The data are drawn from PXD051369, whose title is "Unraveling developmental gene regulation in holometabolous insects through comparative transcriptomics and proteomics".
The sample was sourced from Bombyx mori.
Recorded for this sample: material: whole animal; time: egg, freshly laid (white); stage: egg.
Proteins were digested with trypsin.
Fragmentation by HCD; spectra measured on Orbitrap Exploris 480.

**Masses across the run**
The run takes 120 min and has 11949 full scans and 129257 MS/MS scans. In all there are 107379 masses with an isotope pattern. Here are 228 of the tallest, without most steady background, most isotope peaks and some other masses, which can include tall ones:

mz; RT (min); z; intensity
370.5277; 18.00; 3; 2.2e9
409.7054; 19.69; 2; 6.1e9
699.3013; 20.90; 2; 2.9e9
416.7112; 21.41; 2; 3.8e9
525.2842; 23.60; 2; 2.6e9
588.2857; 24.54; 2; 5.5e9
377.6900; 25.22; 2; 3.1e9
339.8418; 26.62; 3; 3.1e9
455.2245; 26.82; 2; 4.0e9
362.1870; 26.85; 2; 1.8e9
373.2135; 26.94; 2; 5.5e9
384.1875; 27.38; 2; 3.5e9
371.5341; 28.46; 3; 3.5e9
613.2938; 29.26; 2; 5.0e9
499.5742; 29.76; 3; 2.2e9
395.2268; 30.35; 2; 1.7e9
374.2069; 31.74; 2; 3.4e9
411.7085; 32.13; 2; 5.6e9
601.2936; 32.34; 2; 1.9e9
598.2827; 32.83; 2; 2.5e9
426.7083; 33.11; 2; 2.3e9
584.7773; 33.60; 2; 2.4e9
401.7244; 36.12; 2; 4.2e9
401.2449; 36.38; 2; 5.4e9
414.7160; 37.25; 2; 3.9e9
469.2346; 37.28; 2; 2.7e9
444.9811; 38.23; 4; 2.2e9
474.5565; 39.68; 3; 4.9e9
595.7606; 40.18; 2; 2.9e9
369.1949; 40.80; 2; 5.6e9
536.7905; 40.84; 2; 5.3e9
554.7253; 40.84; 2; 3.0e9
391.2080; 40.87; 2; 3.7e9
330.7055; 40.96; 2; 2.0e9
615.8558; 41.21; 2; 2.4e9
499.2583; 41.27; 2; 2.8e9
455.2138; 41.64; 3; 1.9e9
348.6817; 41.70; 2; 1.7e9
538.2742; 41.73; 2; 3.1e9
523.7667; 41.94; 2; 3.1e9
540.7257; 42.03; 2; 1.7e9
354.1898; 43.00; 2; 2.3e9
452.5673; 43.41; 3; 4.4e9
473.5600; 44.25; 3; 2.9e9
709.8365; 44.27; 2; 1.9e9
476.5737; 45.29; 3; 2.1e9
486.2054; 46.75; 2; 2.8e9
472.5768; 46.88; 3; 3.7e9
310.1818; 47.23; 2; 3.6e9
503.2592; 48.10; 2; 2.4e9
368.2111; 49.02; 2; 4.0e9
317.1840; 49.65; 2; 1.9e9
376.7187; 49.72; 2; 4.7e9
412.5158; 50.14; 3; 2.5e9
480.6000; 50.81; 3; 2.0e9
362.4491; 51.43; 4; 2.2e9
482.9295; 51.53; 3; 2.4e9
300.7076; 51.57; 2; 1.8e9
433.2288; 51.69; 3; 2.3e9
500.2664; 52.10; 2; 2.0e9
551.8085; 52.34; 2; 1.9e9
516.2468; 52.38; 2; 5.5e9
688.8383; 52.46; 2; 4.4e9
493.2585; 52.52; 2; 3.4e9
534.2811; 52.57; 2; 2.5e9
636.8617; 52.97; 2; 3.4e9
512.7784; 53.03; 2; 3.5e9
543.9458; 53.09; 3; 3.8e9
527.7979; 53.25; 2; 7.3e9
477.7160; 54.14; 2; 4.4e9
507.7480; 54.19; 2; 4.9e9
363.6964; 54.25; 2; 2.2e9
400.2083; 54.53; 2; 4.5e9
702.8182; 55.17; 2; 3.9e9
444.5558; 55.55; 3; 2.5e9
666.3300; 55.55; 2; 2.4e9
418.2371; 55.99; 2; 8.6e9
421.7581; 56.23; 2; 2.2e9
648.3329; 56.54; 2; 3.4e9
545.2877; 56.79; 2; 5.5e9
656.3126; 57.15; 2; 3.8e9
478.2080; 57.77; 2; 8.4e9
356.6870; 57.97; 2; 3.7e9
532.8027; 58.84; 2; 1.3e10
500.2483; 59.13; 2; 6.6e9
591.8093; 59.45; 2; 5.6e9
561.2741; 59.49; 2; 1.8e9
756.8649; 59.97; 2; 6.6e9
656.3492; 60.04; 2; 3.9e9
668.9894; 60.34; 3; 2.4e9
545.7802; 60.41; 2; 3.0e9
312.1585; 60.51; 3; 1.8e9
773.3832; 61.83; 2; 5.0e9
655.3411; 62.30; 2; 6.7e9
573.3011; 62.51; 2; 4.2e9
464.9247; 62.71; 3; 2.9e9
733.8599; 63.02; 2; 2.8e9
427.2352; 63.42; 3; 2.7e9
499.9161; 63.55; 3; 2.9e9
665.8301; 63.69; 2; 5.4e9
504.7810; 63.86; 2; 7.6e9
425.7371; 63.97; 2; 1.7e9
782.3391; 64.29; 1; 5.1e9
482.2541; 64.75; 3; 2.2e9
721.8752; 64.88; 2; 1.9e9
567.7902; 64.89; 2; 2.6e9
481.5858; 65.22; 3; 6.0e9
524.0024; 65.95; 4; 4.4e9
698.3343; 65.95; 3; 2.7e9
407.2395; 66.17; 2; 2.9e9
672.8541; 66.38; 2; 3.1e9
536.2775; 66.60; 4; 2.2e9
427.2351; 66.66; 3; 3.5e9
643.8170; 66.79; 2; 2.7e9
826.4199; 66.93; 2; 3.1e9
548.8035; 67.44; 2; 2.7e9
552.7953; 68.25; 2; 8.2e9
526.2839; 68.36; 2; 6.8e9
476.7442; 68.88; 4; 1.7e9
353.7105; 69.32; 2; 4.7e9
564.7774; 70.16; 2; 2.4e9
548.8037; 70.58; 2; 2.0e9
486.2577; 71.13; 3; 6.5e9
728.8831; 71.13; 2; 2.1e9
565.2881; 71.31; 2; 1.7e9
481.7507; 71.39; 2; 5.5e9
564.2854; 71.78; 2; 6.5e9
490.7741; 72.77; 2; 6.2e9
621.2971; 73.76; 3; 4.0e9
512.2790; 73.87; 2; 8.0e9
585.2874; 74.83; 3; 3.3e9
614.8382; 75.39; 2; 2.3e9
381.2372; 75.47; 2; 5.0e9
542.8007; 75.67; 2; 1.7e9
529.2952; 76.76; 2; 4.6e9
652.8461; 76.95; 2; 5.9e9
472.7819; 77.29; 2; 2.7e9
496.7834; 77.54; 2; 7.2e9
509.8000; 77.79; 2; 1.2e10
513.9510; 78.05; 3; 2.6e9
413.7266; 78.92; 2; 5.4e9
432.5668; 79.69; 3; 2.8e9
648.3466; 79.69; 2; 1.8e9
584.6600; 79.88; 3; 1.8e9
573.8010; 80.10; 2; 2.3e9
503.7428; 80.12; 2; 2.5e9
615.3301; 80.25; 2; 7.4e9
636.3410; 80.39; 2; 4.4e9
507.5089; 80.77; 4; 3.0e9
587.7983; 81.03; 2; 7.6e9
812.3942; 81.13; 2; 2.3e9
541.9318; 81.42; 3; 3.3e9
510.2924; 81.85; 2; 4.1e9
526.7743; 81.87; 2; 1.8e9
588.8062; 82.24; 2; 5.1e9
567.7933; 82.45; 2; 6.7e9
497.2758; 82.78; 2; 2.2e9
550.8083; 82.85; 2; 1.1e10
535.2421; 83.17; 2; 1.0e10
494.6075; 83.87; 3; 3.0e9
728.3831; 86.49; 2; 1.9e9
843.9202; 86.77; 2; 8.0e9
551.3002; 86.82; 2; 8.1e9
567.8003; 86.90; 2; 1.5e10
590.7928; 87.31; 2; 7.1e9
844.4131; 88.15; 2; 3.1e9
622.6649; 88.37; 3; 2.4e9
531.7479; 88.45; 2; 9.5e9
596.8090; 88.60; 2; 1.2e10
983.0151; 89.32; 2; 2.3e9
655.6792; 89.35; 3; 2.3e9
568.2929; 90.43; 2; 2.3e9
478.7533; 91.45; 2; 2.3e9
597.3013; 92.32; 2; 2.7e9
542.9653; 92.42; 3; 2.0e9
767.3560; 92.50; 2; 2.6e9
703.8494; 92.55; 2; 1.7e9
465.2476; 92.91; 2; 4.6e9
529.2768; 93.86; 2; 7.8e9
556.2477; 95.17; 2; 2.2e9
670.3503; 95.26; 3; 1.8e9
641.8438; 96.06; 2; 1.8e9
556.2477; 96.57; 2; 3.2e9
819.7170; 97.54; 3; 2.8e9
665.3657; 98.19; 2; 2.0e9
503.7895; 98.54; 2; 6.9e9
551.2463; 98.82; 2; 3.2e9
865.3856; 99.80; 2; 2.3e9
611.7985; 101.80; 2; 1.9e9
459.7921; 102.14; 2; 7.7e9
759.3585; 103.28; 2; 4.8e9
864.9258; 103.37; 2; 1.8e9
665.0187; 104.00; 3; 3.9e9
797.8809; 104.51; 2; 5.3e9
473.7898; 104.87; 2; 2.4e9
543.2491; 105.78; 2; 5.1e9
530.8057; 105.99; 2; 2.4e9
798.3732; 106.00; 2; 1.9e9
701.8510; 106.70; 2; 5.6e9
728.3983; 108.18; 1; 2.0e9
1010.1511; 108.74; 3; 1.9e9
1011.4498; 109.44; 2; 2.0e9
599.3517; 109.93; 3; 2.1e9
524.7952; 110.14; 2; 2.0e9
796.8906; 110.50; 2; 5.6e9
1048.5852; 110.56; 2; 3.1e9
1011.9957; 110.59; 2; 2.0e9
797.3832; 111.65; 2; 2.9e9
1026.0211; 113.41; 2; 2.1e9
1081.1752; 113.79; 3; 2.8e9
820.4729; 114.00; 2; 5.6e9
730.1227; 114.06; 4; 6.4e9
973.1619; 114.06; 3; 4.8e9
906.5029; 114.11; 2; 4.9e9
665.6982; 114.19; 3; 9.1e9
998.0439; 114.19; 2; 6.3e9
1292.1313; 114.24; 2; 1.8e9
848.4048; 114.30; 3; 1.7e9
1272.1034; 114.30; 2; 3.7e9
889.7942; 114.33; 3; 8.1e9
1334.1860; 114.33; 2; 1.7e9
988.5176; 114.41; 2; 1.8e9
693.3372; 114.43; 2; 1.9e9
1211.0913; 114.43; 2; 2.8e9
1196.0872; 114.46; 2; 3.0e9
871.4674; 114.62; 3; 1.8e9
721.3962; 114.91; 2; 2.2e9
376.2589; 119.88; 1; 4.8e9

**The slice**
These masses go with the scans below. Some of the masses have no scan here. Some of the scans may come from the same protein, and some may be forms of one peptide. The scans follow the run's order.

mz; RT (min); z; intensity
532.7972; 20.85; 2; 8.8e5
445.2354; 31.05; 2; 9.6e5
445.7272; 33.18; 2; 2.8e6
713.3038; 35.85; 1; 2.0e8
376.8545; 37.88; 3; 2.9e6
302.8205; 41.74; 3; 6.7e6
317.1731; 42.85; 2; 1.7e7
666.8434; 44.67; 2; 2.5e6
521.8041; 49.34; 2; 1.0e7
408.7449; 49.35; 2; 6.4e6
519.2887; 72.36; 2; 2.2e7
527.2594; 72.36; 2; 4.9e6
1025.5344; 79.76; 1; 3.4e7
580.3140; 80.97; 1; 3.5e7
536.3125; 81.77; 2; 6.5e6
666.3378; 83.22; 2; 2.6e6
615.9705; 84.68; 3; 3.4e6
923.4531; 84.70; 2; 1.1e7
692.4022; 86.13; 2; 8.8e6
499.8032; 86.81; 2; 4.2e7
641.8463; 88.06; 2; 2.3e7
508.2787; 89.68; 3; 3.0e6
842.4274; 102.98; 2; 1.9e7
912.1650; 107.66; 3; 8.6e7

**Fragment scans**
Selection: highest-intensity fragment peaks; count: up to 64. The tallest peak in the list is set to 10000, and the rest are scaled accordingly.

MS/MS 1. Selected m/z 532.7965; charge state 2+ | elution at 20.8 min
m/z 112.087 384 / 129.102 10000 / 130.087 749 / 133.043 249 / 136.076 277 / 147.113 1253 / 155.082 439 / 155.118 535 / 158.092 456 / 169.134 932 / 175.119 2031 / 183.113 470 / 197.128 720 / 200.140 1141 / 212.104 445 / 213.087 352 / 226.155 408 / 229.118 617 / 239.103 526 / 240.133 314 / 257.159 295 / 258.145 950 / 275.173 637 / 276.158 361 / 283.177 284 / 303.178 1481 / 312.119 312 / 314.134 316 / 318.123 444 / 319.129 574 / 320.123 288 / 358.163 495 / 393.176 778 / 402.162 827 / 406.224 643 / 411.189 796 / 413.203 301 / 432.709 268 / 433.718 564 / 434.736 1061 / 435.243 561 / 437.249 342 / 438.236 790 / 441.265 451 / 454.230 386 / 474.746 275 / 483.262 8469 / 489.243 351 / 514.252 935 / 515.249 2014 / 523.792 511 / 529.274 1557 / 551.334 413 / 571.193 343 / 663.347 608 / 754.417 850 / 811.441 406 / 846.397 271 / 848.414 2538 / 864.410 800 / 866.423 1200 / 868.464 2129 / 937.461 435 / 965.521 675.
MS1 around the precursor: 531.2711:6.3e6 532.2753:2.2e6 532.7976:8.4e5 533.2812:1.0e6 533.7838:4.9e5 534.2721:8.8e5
Matched peaks:
y1 +R 175.119
y2 +Q 303.178
y4 +PE 529.274
y6 +PK 754.417
y7 +G 811.441
y7++ 406.224
y8 +G 868.464
y8++ 434.736
y9 +P 965.521
y9++ 483.262
b2 +VP 197.128
y1-NH3 158.092
y9-NH3++ 474.746
a2 169.134
a3 226.155
precursor-H2O++ 523.792
int(PGG) 212.104
int(GPK) 283.177
int(PGGPK) 437.249
imm. R-NH3 112.087
Candidates, best first:
1. VPGGPKPEQR 0.99

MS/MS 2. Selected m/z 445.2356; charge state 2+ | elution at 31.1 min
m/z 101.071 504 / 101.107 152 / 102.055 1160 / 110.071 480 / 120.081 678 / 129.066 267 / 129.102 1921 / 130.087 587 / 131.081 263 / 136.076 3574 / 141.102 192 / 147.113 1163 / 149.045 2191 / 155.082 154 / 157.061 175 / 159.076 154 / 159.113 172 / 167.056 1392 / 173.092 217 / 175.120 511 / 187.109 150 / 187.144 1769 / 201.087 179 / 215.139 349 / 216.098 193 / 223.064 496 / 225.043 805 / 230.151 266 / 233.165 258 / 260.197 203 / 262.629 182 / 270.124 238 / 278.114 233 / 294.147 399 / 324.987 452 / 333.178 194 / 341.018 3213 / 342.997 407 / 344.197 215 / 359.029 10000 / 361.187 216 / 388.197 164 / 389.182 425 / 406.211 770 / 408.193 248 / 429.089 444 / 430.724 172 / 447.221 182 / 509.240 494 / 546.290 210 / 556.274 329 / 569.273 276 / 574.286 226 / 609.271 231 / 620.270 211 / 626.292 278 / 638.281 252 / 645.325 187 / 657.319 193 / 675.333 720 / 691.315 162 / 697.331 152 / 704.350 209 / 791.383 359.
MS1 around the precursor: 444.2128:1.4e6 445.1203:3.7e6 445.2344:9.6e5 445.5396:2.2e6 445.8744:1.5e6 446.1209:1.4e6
Matched peaks:
y1 +K 147.113
y3 +GE 333.178
y4 +N 447.221
y5 +V 546.290
y6 +E 675.333
b2 +TL 215.139
y1-H2O 129.102
y1-NH3 130.087
y6-H2O 657.319
a2 187.144
imm. K 101.107
imm. E 102.055
Candidates, best first:
1. TLEVNGEK 0.85
Likely also present: KYNYGAETNM(ox)K (3+), giving y2 294.147, b3 406.211, y3 408.193, y4 509.240, b4 569.273, b5 626.292, y5 638.281, b6 697.331

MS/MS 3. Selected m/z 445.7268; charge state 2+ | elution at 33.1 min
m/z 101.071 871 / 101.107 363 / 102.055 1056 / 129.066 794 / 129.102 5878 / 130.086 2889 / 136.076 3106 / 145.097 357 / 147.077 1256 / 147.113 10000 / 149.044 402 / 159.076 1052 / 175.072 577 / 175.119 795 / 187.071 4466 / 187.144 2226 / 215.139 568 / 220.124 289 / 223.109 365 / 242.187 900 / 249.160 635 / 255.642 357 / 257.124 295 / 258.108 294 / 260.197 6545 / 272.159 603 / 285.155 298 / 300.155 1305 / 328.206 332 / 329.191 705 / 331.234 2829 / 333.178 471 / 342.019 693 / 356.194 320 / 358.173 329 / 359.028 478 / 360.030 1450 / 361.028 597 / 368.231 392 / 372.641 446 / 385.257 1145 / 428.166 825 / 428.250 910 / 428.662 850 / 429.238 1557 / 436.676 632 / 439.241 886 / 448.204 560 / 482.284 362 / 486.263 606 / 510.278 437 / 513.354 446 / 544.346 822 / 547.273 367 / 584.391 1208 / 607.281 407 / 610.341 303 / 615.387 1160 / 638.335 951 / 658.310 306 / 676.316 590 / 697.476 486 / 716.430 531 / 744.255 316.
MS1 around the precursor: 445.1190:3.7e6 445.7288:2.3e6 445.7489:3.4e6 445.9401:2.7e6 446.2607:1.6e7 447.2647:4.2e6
Against scan 2, this peptide measures about 0.98 Da heavier. The peaks in common include scan 2's b2, y1 and y3. Moved by the same mass: that scan's y4 to 448.204, y5 to 547.273, y6 to 676.316.
Matched peaks:
y1 +K 147.113
y3 +GE 333.178
y4 +N(deam) 448.204
y5 +V 547.273
y6 +E 676.316
b2 +TL 215.139
y1-H2O 129.102
y1-NH3 130.086
y6-H2O 658.310
a2 187.144
imm. K 101.107
imm. E 102.055
Candidates, best first:
1. TLEVN(deam)GEK 0.99

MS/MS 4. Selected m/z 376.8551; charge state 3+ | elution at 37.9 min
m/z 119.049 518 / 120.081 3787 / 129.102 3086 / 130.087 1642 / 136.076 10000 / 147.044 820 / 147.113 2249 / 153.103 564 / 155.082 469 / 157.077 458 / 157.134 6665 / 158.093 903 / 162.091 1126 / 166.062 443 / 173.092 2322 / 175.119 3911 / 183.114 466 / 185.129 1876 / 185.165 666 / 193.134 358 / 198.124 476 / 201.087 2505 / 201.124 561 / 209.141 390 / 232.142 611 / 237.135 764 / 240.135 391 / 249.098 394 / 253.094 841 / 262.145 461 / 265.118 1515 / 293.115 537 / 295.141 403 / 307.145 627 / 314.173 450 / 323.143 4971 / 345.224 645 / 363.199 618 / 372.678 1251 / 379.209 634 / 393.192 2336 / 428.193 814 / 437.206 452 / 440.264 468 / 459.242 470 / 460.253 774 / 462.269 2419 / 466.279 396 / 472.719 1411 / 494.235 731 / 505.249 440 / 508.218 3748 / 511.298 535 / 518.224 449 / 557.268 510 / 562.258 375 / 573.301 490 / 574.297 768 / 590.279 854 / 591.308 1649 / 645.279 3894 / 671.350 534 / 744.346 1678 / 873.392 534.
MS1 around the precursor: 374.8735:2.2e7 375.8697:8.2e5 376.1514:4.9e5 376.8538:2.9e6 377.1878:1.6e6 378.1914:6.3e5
Matched peaks:
y1 +R 175.119
y3 +SM 393.192
y4 +D 508.218
y5 +H 645.279
y5++ 323.143
y6 +V 744.346
y6++ 372.678
y7 +E 873.392
y8++ +A 472.719
b2 +AL 185.129
y1-NH3 158.093
y7-H2O++ 428.193
a2 157.134
int(LAE) 314.173
Candidates, best first:
1. ALAEVHDSMR 0.99

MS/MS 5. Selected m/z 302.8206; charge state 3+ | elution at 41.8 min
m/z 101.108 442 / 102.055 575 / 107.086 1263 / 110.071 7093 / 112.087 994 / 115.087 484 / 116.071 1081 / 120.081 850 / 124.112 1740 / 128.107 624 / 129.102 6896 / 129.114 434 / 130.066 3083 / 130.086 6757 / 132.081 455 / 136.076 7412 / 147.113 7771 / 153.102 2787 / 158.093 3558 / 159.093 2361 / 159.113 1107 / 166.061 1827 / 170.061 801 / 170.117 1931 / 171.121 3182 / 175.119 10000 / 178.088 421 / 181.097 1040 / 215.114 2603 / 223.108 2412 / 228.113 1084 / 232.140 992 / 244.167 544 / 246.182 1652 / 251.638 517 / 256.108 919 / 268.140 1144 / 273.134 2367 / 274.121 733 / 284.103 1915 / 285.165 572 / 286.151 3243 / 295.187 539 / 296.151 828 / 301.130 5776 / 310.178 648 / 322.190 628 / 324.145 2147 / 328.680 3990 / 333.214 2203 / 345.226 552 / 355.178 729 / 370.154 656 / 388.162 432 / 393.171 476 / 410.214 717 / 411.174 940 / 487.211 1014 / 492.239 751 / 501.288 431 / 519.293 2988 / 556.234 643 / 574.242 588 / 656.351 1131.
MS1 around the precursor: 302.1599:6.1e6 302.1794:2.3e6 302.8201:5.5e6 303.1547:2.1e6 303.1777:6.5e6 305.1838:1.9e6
Matched peaks:
y1 +K 147.113
y2 +V 246.182
y3 +S 333.214
y4 +W 519.293
y5 +H 656.351
y5++ 328.680
y6++ +Y 410.214
b3 +SYH 388.162
b4 +W 574.242
y1-H2O 129.102
y1-NH3 130.086
y4-H2O 501.288
y4-NH3++ 251.638
b3-H2O 370.154
b4-H2O 556.234
a2 223.108
int(YHW) 487.211
imm. K 101.108
imm. H 110.071
imm. Y 136.076
imm. W 159.093
Candidates, best first:
1. SYHWSVK 0.99

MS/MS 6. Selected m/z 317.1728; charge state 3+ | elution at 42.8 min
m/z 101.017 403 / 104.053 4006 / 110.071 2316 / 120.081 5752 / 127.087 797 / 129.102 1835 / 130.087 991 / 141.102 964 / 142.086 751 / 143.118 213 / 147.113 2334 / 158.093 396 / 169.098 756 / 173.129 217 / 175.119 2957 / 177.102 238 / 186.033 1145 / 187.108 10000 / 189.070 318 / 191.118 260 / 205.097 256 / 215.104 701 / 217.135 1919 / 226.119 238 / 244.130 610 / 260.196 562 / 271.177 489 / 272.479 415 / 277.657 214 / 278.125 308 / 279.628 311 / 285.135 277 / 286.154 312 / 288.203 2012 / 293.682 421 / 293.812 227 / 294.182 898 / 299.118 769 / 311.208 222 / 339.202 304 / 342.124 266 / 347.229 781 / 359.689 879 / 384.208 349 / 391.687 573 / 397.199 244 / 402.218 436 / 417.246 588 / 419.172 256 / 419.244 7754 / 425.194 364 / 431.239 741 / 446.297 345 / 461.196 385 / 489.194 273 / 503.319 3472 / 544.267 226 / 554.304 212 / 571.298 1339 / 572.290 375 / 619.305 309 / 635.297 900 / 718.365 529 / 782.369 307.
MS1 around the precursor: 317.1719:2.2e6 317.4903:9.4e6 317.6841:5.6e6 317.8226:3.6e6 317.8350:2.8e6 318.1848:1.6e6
Matched peaks: nothing assigned
Candidates, best first: unidentified

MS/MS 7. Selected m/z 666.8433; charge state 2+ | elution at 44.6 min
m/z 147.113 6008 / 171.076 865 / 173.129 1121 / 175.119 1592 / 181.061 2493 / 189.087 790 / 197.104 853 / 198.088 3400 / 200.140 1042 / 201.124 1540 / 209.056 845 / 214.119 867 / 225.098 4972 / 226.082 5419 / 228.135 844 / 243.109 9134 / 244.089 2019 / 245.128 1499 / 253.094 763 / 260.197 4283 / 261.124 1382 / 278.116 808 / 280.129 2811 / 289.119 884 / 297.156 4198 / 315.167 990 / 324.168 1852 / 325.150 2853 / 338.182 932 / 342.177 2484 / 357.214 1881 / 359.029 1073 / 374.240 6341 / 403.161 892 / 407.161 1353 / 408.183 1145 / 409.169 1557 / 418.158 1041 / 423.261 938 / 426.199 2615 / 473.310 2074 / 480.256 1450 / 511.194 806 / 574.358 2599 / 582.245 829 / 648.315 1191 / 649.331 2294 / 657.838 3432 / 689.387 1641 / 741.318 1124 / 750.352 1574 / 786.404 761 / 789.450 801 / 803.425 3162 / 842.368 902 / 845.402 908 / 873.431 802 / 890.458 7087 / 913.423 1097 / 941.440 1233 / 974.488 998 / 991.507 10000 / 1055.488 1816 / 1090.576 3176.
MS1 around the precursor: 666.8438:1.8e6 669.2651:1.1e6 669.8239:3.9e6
Matched peaks:
y1 +K 147.113
y2 +L 260.197
y3 +N 374.240
y4 +V 473.310
y5 +T 574.358
y6 +D 689.387
y7 +N 803.425
y8 +S 890.458
y9 +T 991.507
y10 +V 1090.576
b2 +QN 243.109
b3 +V 342.177
y3-NH3 357.214
y7-NH3 786.404
y8-NH3 873.431
y9-NH3 974.488
b2-H2O 225.098
b2-NH3 226.082
b3-H2O 324.168
b3-NH3 325.150
b4-NH3 426.199
b7-H2O 741.318
b8-H2O 842.368
b9-H2O 941.440
precursor-H2O++ 657.838
int(TS-H2O) 171.076
int(VT-CO) 173.129
int(TS) 189.087
int(NL-CO) 200.140
int(VT) 201.124
int(NV) 214.119
int(NL) 228.135
int(NVT-H2O) 297.156
int(NVT) 315.167
int(TSND) 418.158
Candidates, best first:
1. QNVTSNDTVNLK 0.99

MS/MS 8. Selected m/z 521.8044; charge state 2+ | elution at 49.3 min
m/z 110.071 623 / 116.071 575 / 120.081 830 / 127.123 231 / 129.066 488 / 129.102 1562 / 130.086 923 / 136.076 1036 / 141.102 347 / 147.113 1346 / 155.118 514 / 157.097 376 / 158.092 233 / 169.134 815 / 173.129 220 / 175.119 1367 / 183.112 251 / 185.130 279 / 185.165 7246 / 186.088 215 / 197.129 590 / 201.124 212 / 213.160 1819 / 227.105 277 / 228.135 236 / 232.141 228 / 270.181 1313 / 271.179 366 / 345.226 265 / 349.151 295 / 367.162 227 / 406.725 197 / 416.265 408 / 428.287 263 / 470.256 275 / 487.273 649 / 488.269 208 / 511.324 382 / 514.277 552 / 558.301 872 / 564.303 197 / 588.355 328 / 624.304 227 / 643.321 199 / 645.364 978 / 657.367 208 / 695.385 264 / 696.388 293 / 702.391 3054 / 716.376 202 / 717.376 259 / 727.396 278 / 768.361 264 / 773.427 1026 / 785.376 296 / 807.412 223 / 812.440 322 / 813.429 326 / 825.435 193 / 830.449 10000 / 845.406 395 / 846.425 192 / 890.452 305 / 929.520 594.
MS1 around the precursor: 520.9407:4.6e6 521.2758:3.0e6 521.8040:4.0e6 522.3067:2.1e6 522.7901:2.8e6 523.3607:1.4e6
Matched peaks:
y1 +R 175.119
y3 +GL 345.226
y4 +A 416.265
y7 +GTA 645.364
y8 +G 702.391
y9 +A 773.427
y10 +G 830.449
y11 +V 929.520
b2 +LV 213.160
b3 +G 270.181
y1-NH3 158.092
y2-NH3 271.179
y10-H2O 812.440
y10-NH3 813.429
y10-H2O++ 406.725
a2 185.165
int(GA) 129.066
int(VG-CO) 129.102
int(VG) 157.097
int(GAG) 186.088
int(VGA) 228.135
Candidates, best first:
1. LVGAGGTAAGLR 0.99

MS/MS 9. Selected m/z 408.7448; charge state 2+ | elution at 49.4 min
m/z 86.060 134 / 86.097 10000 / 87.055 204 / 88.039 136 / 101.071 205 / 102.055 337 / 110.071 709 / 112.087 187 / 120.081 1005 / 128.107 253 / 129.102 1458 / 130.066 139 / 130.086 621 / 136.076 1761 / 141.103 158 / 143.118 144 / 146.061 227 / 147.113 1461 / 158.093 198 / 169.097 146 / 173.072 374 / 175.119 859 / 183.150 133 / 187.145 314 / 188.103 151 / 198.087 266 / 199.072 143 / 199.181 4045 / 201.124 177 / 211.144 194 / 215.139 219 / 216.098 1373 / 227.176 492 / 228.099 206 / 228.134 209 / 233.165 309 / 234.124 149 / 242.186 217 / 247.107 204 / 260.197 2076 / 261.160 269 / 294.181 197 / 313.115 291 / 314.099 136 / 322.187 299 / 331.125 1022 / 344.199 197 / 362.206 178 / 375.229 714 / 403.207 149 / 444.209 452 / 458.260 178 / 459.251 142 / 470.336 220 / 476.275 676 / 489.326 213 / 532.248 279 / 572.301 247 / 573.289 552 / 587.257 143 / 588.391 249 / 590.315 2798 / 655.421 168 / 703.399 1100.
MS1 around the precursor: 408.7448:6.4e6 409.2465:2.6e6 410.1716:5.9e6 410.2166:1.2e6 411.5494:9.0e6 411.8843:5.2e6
Matched peaks:
y1 +K 147.113
y2 +L 260.197
y4 +TD 476.275
y5 +N 590.315
y6 +I 703.399
b2 +LI 227.176
y1-H2O 129.102
y1-NH3 130.086
y2-H2O 242.186
y4-H2O 458.260
y5-H2O 572.301
y5-NH3 573.289
a2 199.181
int(NT-CO) 188.103
int(NT-H2O) 198.087
int(NT) 216.098
int(IN) 228.134
int(NTD-H2O) 313.115
int(NTD) 331.125
int(INTD) 444.209
imm. L/I 86.097
imm. N 87.055
imm. D 88.039
Candidates, best first:
1. LINTDLK 0.99

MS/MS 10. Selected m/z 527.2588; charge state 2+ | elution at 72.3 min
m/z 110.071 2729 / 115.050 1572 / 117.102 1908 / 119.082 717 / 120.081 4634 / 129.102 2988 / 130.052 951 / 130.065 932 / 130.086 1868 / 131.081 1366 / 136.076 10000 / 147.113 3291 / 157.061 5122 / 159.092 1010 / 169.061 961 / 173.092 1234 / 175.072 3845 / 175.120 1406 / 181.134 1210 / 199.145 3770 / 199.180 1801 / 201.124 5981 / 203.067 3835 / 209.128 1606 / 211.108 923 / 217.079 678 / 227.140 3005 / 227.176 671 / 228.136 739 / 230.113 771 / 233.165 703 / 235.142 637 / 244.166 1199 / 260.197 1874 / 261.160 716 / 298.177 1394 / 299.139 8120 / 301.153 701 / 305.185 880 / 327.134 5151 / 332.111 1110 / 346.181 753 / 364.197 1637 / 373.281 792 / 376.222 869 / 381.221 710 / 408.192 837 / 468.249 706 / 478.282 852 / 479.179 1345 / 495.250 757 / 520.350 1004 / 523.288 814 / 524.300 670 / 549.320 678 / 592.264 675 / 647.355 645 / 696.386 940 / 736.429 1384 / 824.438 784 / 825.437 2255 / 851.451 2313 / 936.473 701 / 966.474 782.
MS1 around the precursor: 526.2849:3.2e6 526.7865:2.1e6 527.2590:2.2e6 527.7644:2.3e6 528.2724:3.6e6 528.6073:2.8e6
Matched peaks:
y1 +K 147.113
y2 +L 260.197
y3 +L 373.281
y4 +F 520.350
y6 +SE 736.429
y7 +D 851.451
y8 +D 966.474
b2 +SD 203.067
y1-H2O 129.102
y1-NH3 130.086
a2 175.072
int(DSE) 332.111
int(DSEF) 479.179
imm. F 120.081
Candidates, best first:
1. SDDSEFLLK 0.99
Likely also present: VQGMLFAGTK (2+), giving b2 228.136, y3 305.185, y4 376.222, y5 523.288, y8 824.438

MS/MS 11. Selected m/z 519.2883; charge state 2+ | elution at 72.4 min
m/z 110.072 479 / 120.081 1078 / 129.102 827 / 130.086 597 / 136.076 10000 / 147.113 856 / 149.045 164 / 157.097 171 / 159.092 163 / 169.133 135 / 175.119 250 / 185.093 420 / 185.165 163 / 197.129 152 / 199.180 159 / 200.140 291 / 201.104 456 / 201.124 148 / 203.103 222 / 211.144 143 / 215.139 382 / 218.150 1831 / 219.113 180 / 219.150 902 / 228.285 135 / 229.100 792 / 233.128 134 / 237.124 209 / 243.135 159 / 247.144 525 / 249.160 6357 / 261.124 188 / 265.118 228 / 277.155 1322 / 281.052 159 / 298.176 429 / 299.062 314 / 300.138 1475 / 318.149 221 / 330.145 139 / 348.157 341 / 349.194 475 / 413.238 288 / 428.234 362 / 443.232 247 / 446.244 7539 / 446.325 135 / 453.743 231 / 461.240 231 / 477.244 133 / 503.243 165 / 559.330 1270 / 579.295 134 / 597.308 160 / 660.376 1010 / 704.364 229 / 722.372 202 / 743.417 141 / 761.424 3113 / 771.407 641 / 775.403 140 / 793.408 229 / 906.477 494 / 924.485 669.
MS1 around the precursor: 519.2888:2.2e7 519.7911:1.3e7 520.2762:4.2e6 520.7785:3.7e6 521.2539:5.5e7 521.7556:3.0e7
Matched peaks:
y1 +K 147.113
y2 +A 218.150
y3 +M 349.194
y4 +P 446.244
y5 +L 559.330
y6 +T 660.376
y7 +T 761.424
y8 +Y 924.485
b2 +LY 277.155
y1-H2O 129.102
y1-NH3 130.086
y2-H2O 200.140
y2-NH3 201.124
y4-H2O 428.234
y7-H2O 743.417
y8-H2O 906.477
y8-H2O++ 453.743
b4-H2O 461.240
a2 249.160
int(TT-H2O) 185.093
int(TL-H2O) 197.129
int(PM-CO) 201.104
int(TT) 203.103
int(LP) 211.144
int(TL) 215.139
int(PM) 229.100
int(YT-CO) 237.124
int(YT) 265.118
int(PMA) 300.138
int(TTLP) 413.238
int(TLPM) 443.232
imm. Y 136.076
Candidates, best first:
1. LYTTLPMAK 0.99

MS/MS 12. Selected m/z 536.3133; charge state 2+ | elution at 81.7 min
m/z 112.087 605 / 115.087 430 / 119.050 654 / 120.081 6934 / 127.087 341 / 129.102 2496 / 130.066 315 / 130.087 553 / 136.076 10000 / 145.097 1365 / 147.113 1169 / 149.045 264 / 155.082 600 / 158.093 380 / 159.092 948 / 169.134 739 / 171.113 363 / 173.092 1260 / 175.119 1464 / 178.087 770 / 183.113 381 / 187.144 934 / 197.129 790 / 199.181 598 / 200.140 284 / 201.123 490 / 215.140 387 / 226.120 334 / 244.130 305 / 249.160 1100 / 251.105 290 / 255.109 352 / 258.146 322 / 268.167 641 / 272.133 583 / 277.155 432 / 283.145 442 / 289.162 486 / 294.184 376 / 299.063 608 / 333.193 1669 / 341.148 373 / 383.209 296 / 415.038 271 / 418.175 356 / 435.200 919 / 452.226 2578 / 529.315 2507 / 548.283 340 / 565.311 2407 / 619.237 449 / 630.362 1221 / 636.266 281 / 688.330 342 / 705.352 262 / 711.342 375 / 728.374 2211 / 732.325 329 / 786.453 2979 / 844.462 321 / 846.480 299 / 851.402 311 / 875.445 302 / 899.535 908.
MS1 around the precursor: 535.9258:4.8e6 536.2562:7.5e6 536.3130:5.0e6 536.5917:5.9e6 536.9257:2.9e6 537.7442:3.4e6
Matched peaks:
y1 +K 147.113
y2 +W 333.193
y4 +PV 529.315
y5 +T 630.362
y7 +GV 786.453
y8 +L 899.535
b2 +AT 173.092
y1-H2O 129.102
y1-NH3 130.087
b2-H2O 155.082
b3-H2O 268.167
a2 145.097
int(GVT) 258.146
int(PVW) 383.209
imm. W 159.092
Candidates, best first:
1. ATLGVTPVWK 0.99

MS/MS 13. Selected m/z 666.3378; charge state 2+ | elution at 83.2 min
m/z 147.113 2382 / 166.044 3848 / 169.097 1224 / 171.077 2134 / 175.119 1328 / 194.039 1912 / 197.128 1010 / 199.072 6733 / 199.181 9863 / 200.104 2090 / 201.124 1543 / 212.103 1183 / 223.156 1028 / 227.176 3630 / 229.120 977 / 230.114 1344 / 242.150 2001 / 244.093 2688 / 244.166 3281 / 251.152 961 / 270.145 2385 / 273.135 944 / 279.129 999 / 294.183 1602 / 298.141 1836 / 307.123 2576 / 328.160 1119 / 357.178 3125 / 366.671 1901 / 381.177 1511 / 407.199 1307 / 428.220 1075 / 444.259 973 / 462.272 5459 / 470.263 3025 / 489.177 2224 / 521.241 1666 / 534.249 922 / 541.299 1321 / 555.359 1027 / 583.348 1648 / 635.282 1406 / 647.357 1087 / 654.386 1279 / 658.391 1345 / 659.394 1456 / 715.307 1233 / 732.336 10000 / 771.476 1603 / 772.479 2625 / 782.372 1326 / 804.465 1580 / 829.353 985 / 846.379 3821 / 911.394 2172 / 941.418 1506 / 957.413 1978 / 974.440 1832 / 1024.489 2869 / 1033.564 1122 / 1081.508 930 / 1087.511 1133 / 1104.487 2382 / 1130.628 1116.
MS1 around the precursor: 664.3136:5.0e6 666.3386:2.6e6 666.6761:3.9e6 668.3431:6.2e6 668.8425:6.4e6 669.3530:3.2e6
Matched peaks: nothing assigned
Candidates, best first: unknown

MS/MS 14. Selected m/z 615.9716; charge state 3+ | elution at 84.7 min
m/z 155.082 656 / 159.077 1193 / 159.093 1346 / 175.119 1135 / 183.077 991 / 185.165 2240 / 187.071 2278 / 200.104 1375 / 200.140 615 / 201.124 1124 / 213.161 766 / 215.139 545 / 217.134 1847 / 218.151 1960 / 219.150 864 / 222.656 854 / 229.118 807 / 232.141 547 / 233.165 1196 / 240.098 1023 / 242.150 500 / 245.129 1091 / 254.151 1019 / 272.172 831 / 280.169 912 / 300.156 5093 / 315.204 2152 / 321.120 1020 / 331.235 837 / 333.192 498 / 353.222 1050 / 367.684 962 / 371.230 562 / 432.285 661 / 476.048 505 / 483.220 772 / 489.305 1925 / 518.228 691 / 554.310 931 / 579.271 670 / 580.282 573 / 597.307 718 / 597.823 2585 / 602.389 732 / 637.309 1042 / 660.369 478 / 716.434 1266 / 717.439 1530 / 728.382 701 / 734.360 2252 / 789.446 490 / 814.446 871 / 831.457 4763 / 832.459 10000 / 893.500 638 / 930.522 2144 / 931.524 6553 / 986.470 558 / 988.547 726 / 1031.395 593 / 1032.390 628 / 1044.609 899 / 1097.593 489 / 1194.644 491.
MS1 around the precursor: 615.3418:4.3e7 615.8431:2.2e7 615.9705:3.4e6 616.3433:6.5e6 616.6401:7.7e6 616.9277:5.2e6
Matched peaks:
y1 +R 175.119
y2 +G 232.141
y5 +ANY 580.282
y6 +G 637.309
y7 +P 734.360
y7++ 367.684
b5 579.271
a2 233.165
Candidates, best first:
1. FLSAC(cam)PPPIEPGANYGR 0.90

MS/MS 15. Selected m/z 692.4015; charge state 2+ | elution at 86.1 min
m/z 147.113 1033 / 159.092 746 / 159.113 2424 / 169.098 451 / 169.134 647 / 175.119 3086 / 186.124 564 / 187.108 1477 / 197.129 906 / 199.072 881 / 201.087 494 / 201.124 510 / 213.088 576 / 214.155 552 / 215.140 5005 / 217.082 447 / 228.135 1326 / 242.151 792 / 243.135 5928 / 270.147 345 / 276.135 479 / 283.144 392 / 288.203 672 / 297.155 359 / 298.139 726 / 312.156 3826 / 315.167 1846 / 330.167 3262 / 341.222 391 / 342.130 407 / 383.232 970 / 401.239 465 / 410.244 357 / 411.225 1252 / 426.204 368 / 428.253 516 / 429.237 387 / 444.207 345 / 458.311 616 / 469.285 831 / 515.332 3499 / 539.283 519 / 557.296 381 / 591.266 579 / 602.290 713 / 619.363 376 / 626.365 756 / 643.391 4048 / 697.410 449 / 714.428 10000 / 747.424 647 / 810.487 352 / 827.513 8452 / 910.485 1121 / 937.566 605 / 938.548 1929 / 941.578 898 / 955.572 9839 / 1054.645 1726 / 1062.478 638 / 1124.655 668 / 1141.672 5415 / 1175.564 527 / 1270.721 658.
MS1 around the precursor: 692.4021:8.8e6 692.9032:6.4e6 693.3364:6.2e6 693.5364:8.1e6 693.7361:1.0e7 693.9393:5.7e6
Matched peaks:
y1 +R 175.119
y2 +L 288.203
y4 +GL 458.311
y5 +G 515.332
y6 +Q 643.391
y7 +A 714.428
y8 +L 827.513
y9 +Q 955.572
y10 +V 1054.645
y11 +S 1141.672
y12 +E 1270.721
b2 +LE 243.135
b3 +S 330.167
b4 +V 429.237
b5 +Q 557.296
y6-NH3 626.365
y8-NH3 810.487
y9-NH3 938.548
y11-NH3 1124.655
b3-H2O 312.156
b4-H2O 411.225
b5-H2O 539.283
a2 215.140
a4 401.239
int(SV-CO) 159.113
int(SV-H2O) 169.098
int(SV) 187.108
int(ES-H2O) 199.072
int(QL-CO) 214.155
int(ES) 217.082
int(VQ) 228.135
int(QL) 242.151
int(SVQ-H2O) 297.155
int(SVQ) 315.167
int(VQL) 341.222
int(SVQL) 428.253
int(ESVQ) 444.207
Candidates, best first:
1. LESVQLAQGGLLR 0.99

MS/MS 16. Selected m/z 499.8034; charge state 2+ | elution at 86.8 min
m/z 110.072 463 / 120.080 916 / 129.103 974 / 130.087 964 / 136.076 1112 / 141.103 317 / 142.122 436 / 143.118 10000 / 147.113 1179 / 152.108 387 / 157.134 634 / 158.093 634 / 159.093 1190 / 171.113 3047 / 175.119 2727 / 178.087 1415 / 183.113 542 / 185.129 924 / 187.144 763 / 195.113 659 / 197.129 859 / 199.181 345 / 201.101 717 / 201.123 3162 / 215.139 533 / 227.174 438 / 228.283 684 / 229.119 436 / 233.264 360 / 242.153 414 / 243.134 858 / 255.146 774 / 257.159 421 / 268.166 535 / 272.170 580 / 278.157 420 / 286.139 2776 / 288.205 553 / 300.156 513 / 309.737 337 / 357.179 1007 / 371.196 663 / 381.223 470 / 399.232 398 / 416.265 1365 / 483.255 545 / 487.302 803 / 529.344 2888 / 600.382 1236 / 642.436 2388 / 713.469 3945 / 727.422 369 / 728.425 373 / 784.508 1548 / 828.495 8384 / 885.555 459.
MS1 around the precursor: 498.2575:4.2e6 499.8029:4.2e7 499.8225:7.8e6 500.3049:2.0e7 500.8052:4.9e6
Matched peaks:
y1 +R 175.119
y2 +L 288.205
y3 +Q 416.265
y4 +L 529.344
y5 +L 642.436
y6 +A 713.469
y7 +D 828.495
b2 +AV 171.113
b3 +D 286.139
b4 +A 357.179
y1-NH3 158.093
y3-NH3 399.232
a2 143.118
int(AL-CO) 157.134
int(AL) 185.129
int(LQ) 242.153
int(DAL) 300.156
Candidates, best first:
1. AVDALLQLR 0.99
Likely also present: LTALLALQR (2+), giving b2 215.139, y4 487.302, y5 600.382, y7 784.508, y8 885.555

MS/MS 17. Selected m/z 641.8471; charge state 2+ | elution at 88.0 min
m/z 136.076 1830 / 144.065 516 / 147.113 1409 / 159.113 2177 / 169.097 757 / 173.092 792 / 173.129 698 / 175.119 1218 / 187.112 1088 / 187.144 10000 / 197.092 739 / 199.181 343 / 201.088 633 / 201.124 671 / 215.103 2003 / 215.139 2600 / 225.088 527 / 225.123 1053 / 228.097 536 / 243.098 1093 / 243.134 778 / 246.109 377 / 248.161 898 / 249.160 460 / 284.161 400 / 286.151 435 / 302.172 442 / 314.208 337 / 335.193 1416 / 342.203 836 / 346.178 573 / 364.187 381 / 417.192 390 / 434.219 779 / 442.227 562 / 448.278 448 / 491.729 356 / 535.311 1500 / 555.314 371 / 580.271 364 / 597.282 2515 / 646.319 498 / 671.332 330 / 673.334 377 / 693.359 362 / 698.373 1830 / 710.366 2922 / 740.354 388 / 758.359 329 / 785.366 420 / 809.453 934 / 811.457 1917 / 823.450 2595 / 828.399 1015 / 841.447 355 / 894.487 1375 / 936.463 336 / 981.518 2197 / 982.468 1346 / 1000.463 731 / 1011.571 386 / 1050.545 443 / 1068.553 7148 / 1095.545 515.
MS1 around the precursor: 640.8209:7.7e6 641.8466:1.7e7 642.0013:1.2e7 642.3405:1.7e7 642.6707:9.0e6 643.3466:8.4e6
Matched peaks:
y1 +R 175.119
y3 +MQ 434.219
y4 +Y 597.282
y5 +L 710.366
y6 +L 823.450
y7 +A 894.487
y8 +S 981.518
y9 +S 1068.553
b2 +TL 215.139
b3 +S 302.172
y2-NH3 286.151
y3-NH3 417.192
y9-H2O 1050.545
b3-H2O 284.161
b5-H2O 442.227
b6-H2O 555.314
a2 187.144
int(LS-CO) 173.129
int(LS) 201.124
int(SSA-H2O) 228.097
int(SSA) 246.109
imm. Y 136.076
Candidates, best first:
1. TLSSALLYMQR 0.99

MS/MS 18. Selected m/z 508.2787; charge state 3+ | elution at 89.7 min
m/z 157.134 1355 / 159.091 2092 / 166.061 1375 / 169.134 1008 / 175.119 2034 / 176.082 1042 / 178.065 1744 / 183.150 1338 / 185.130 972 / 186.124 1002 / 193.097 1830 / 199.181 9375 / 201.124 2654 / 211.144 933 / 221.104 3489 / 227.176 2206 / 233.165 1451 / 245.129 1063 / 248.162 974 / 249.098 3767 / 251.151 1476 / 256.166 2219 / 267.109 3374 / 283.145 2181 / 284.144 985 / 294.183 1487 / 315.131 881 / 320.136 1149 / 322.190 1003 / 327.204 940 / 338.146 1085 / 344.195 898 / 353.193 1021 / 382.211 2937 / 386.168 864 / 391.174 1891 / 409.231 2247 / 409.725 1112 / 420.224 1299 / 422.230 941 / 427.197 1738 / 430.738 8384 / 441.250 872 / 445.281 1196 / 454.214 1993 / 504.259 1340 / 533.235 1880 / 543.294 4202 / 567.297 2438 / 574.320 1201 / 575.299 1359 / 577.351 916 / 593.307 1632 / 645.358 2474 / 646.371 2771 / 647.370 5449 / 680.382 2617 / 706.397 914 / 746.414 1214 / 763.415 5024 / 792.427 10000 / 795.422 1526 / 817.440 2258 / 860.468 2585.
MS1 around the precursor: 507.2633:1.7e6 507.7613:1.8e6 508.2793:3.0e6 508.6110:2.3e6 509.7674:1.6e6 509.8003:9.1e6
Matched peaks:
y2 +FK 294.183
y3 +C(cam) 454.214
y4 +L 567.297
y5 +L 680.382
y6 +H 817.440
y6++ 409.231
b2 +EH 267.109
b3 +A 338.146
b6 +ALA 593.307
b7 +I 706.397
b8++ +H 422.230
b2-H2O 249.098
b3-H2O 320.136
b4-H2O 391.174
b5-H2O 504.259
b6-H2O 575.299
int(AAL) 256.166
int(AIH) 322.190
int(AALA) 327.204
Candidates, best first:
1. EHAALAIHLLC(cam)FK 0.99

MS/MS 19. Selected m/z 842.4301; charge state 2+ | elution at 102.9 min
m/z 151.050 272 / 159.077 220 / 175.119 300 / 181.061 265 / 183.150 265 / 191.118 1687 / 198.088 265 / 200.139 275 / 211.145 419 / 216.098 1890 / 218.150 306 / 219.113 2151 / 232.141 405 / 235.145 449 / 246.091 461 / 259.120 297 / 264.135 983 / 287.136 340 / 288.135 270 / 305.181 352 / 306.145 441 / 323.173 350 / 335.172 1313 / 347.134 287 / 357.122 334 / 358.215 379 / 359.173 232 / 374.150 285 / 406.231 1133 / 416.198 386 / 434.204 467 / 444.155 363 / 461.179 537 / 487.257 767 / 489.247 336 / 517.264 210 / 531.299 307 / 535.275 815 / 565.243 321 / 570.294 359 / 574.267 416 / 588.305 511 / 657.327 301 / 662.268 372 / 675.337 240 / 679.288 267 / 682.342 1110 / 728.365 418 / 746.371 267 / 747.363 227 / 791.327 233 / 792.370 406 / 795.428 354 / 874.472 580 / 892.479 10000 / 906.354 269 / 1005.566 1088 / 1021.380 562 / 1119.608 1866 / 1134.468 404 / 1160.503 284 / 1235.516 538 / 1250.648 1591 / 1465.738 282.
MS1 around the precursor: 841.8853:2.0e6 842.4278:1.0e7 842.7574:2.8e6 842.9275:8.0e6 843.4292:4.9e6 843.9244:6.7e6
Matched peaks:
y2 +AK 218.150
y3 +S 305.181
y4 +T 406.231
y5 +E 535.275
y6 +F 682.342
y7 +L 795.428
y8 +P 892.479
y9 +I 1005.566
y10 +N 1119.608
y11 +M 1250.648
y13 +SQ 1465.738
b2 +FA 219.113
b3 +S 306.145
b4 +Q 434.204
b5 +M 565.243
b6 +N 679.288
b7 +I 792.370
y2-H2O 200.139
y5-H2O 517.264
y8-H2O 874.472
b3-H2O 288.135
b4-H2O 416.198
b6-NH3 662.268
a2 191.118
int(AS) 159.077
int(IP-CO) 183.150
int(SQ-H2O) 198.088
int(IP) 211.145
int(SQ) 216.098
int(MN) 246.091
int(ASQ) 287.136
int(PLF) 358.215
int(MNI) 359.173
int(QMN) 374.150
int(SQMN) 461.179
int(PLFE) 487.257
int(PLFET) 588.305
int(PLFETS) 675.337
Candidates, best first:
1. FASQMNIPLFETSAK 0.90

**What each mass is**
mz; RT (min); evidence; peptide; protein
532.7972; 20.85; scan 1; VPGGPKPEQR; Eukaryotic translation initiation factor 3 subunit L (A0A8R2APX9)
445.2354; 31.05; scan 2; TLEVNGEK; Ras-related protein Rab-35 (A0A8R2AJV6)
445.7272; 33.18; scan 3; TLEVN(deam)GEK; Ras-related protein Rab-35 (A0A8R2AJV6)
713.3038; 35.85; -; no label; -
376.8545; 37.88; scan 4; ALAEVHDSMR; Vitellogenin domain-containing protein (A0A8R2R577)
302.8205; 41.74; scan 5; SYHWSVK; RpL37
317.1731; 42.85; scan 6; no label; -
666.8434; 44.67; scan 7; QNVTSNDTVNLK; Ras-related protein Rab-35 (A0A8R2AJV6)
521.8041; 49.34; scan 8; LVGAGGTAAGLR; Vitellogenin domain-containing protein (A0A8R2R577)
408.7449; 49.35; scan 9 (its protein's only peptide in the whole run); LINTDLK; Stromal cell-derived factor 2 (Q2F5L6) (rests on one peptide)
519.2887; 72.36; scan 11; LYTTLPMAK; Eukaryotic translation initiation factor 3 subunit L (A0A8R2APX9)
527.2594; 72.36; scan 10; SDDSEFLLK; Vitellogenin domain-containing protein (A0A8R2R577)
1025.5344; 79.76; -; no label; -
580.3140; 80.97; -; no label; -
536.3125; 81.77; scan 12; ATLGVTPVWK; Vitellogenin domain-containing protein (A0A8R2R577)
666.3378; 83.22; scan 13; no label; -
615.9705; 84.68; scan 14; FLSAC(cam)PPPIEPGANYGR; Eukaryotic translation initiation factor 3 subunit L (A0A8R2APX9)
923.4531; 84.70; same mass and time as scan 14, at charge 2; FLSAC(cam)PPPIEPGANYGR; Eukaryotic translation initiation factor 3 subunit L (A0A8R2APX9)
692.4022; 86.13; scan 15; LESVQLAQGGLLR; Vitellogenin domain-containing protein (A0A8R2R577)
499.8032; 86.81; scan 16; AVDALLQLR; Vitellogenin domain-containing protein (A0A8R2R577)
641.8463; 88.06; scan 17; TLSSALLYMQR; Eukaryotic translation initiation factor 3 subunit L (A0A8R2APX9)
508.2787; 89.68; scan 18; EHAALAIHLLC(cam)FK; Eukaryotic translation initiation factor 3 subunit L (A0A8R2APX9)
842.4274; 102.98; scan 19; FASQMNIPLFETSAK; Ras-related protein Rab-35 (A0A8R2AJV6)
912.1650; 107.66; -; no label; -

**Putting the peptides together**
- Scans 1, 11, 14, 17 and 18: 5 peptides of Eukaryotic translation initiation factor 3 subunit L (A0A8R2APX9). These scans cover residues 114-123, 304-314, 390-406, 435-443 and 461-473 of its 541 residues.
- Scans 2, 3, 7 and 19: 3 peptides of Ras-related protein Rab-35 (A0A8R2AJV6). These scans cover residues 49-56, 138-152 and 179-190 of its 201 residues.
- Scans 4, 8, 10, 12, 15 and 16: 6 peptides of Vitellogenin domain-containing protein (A0A8R2R577). These scans cover residues 63-81, 343-363, 559-568 and 608-620 of its 683 residues.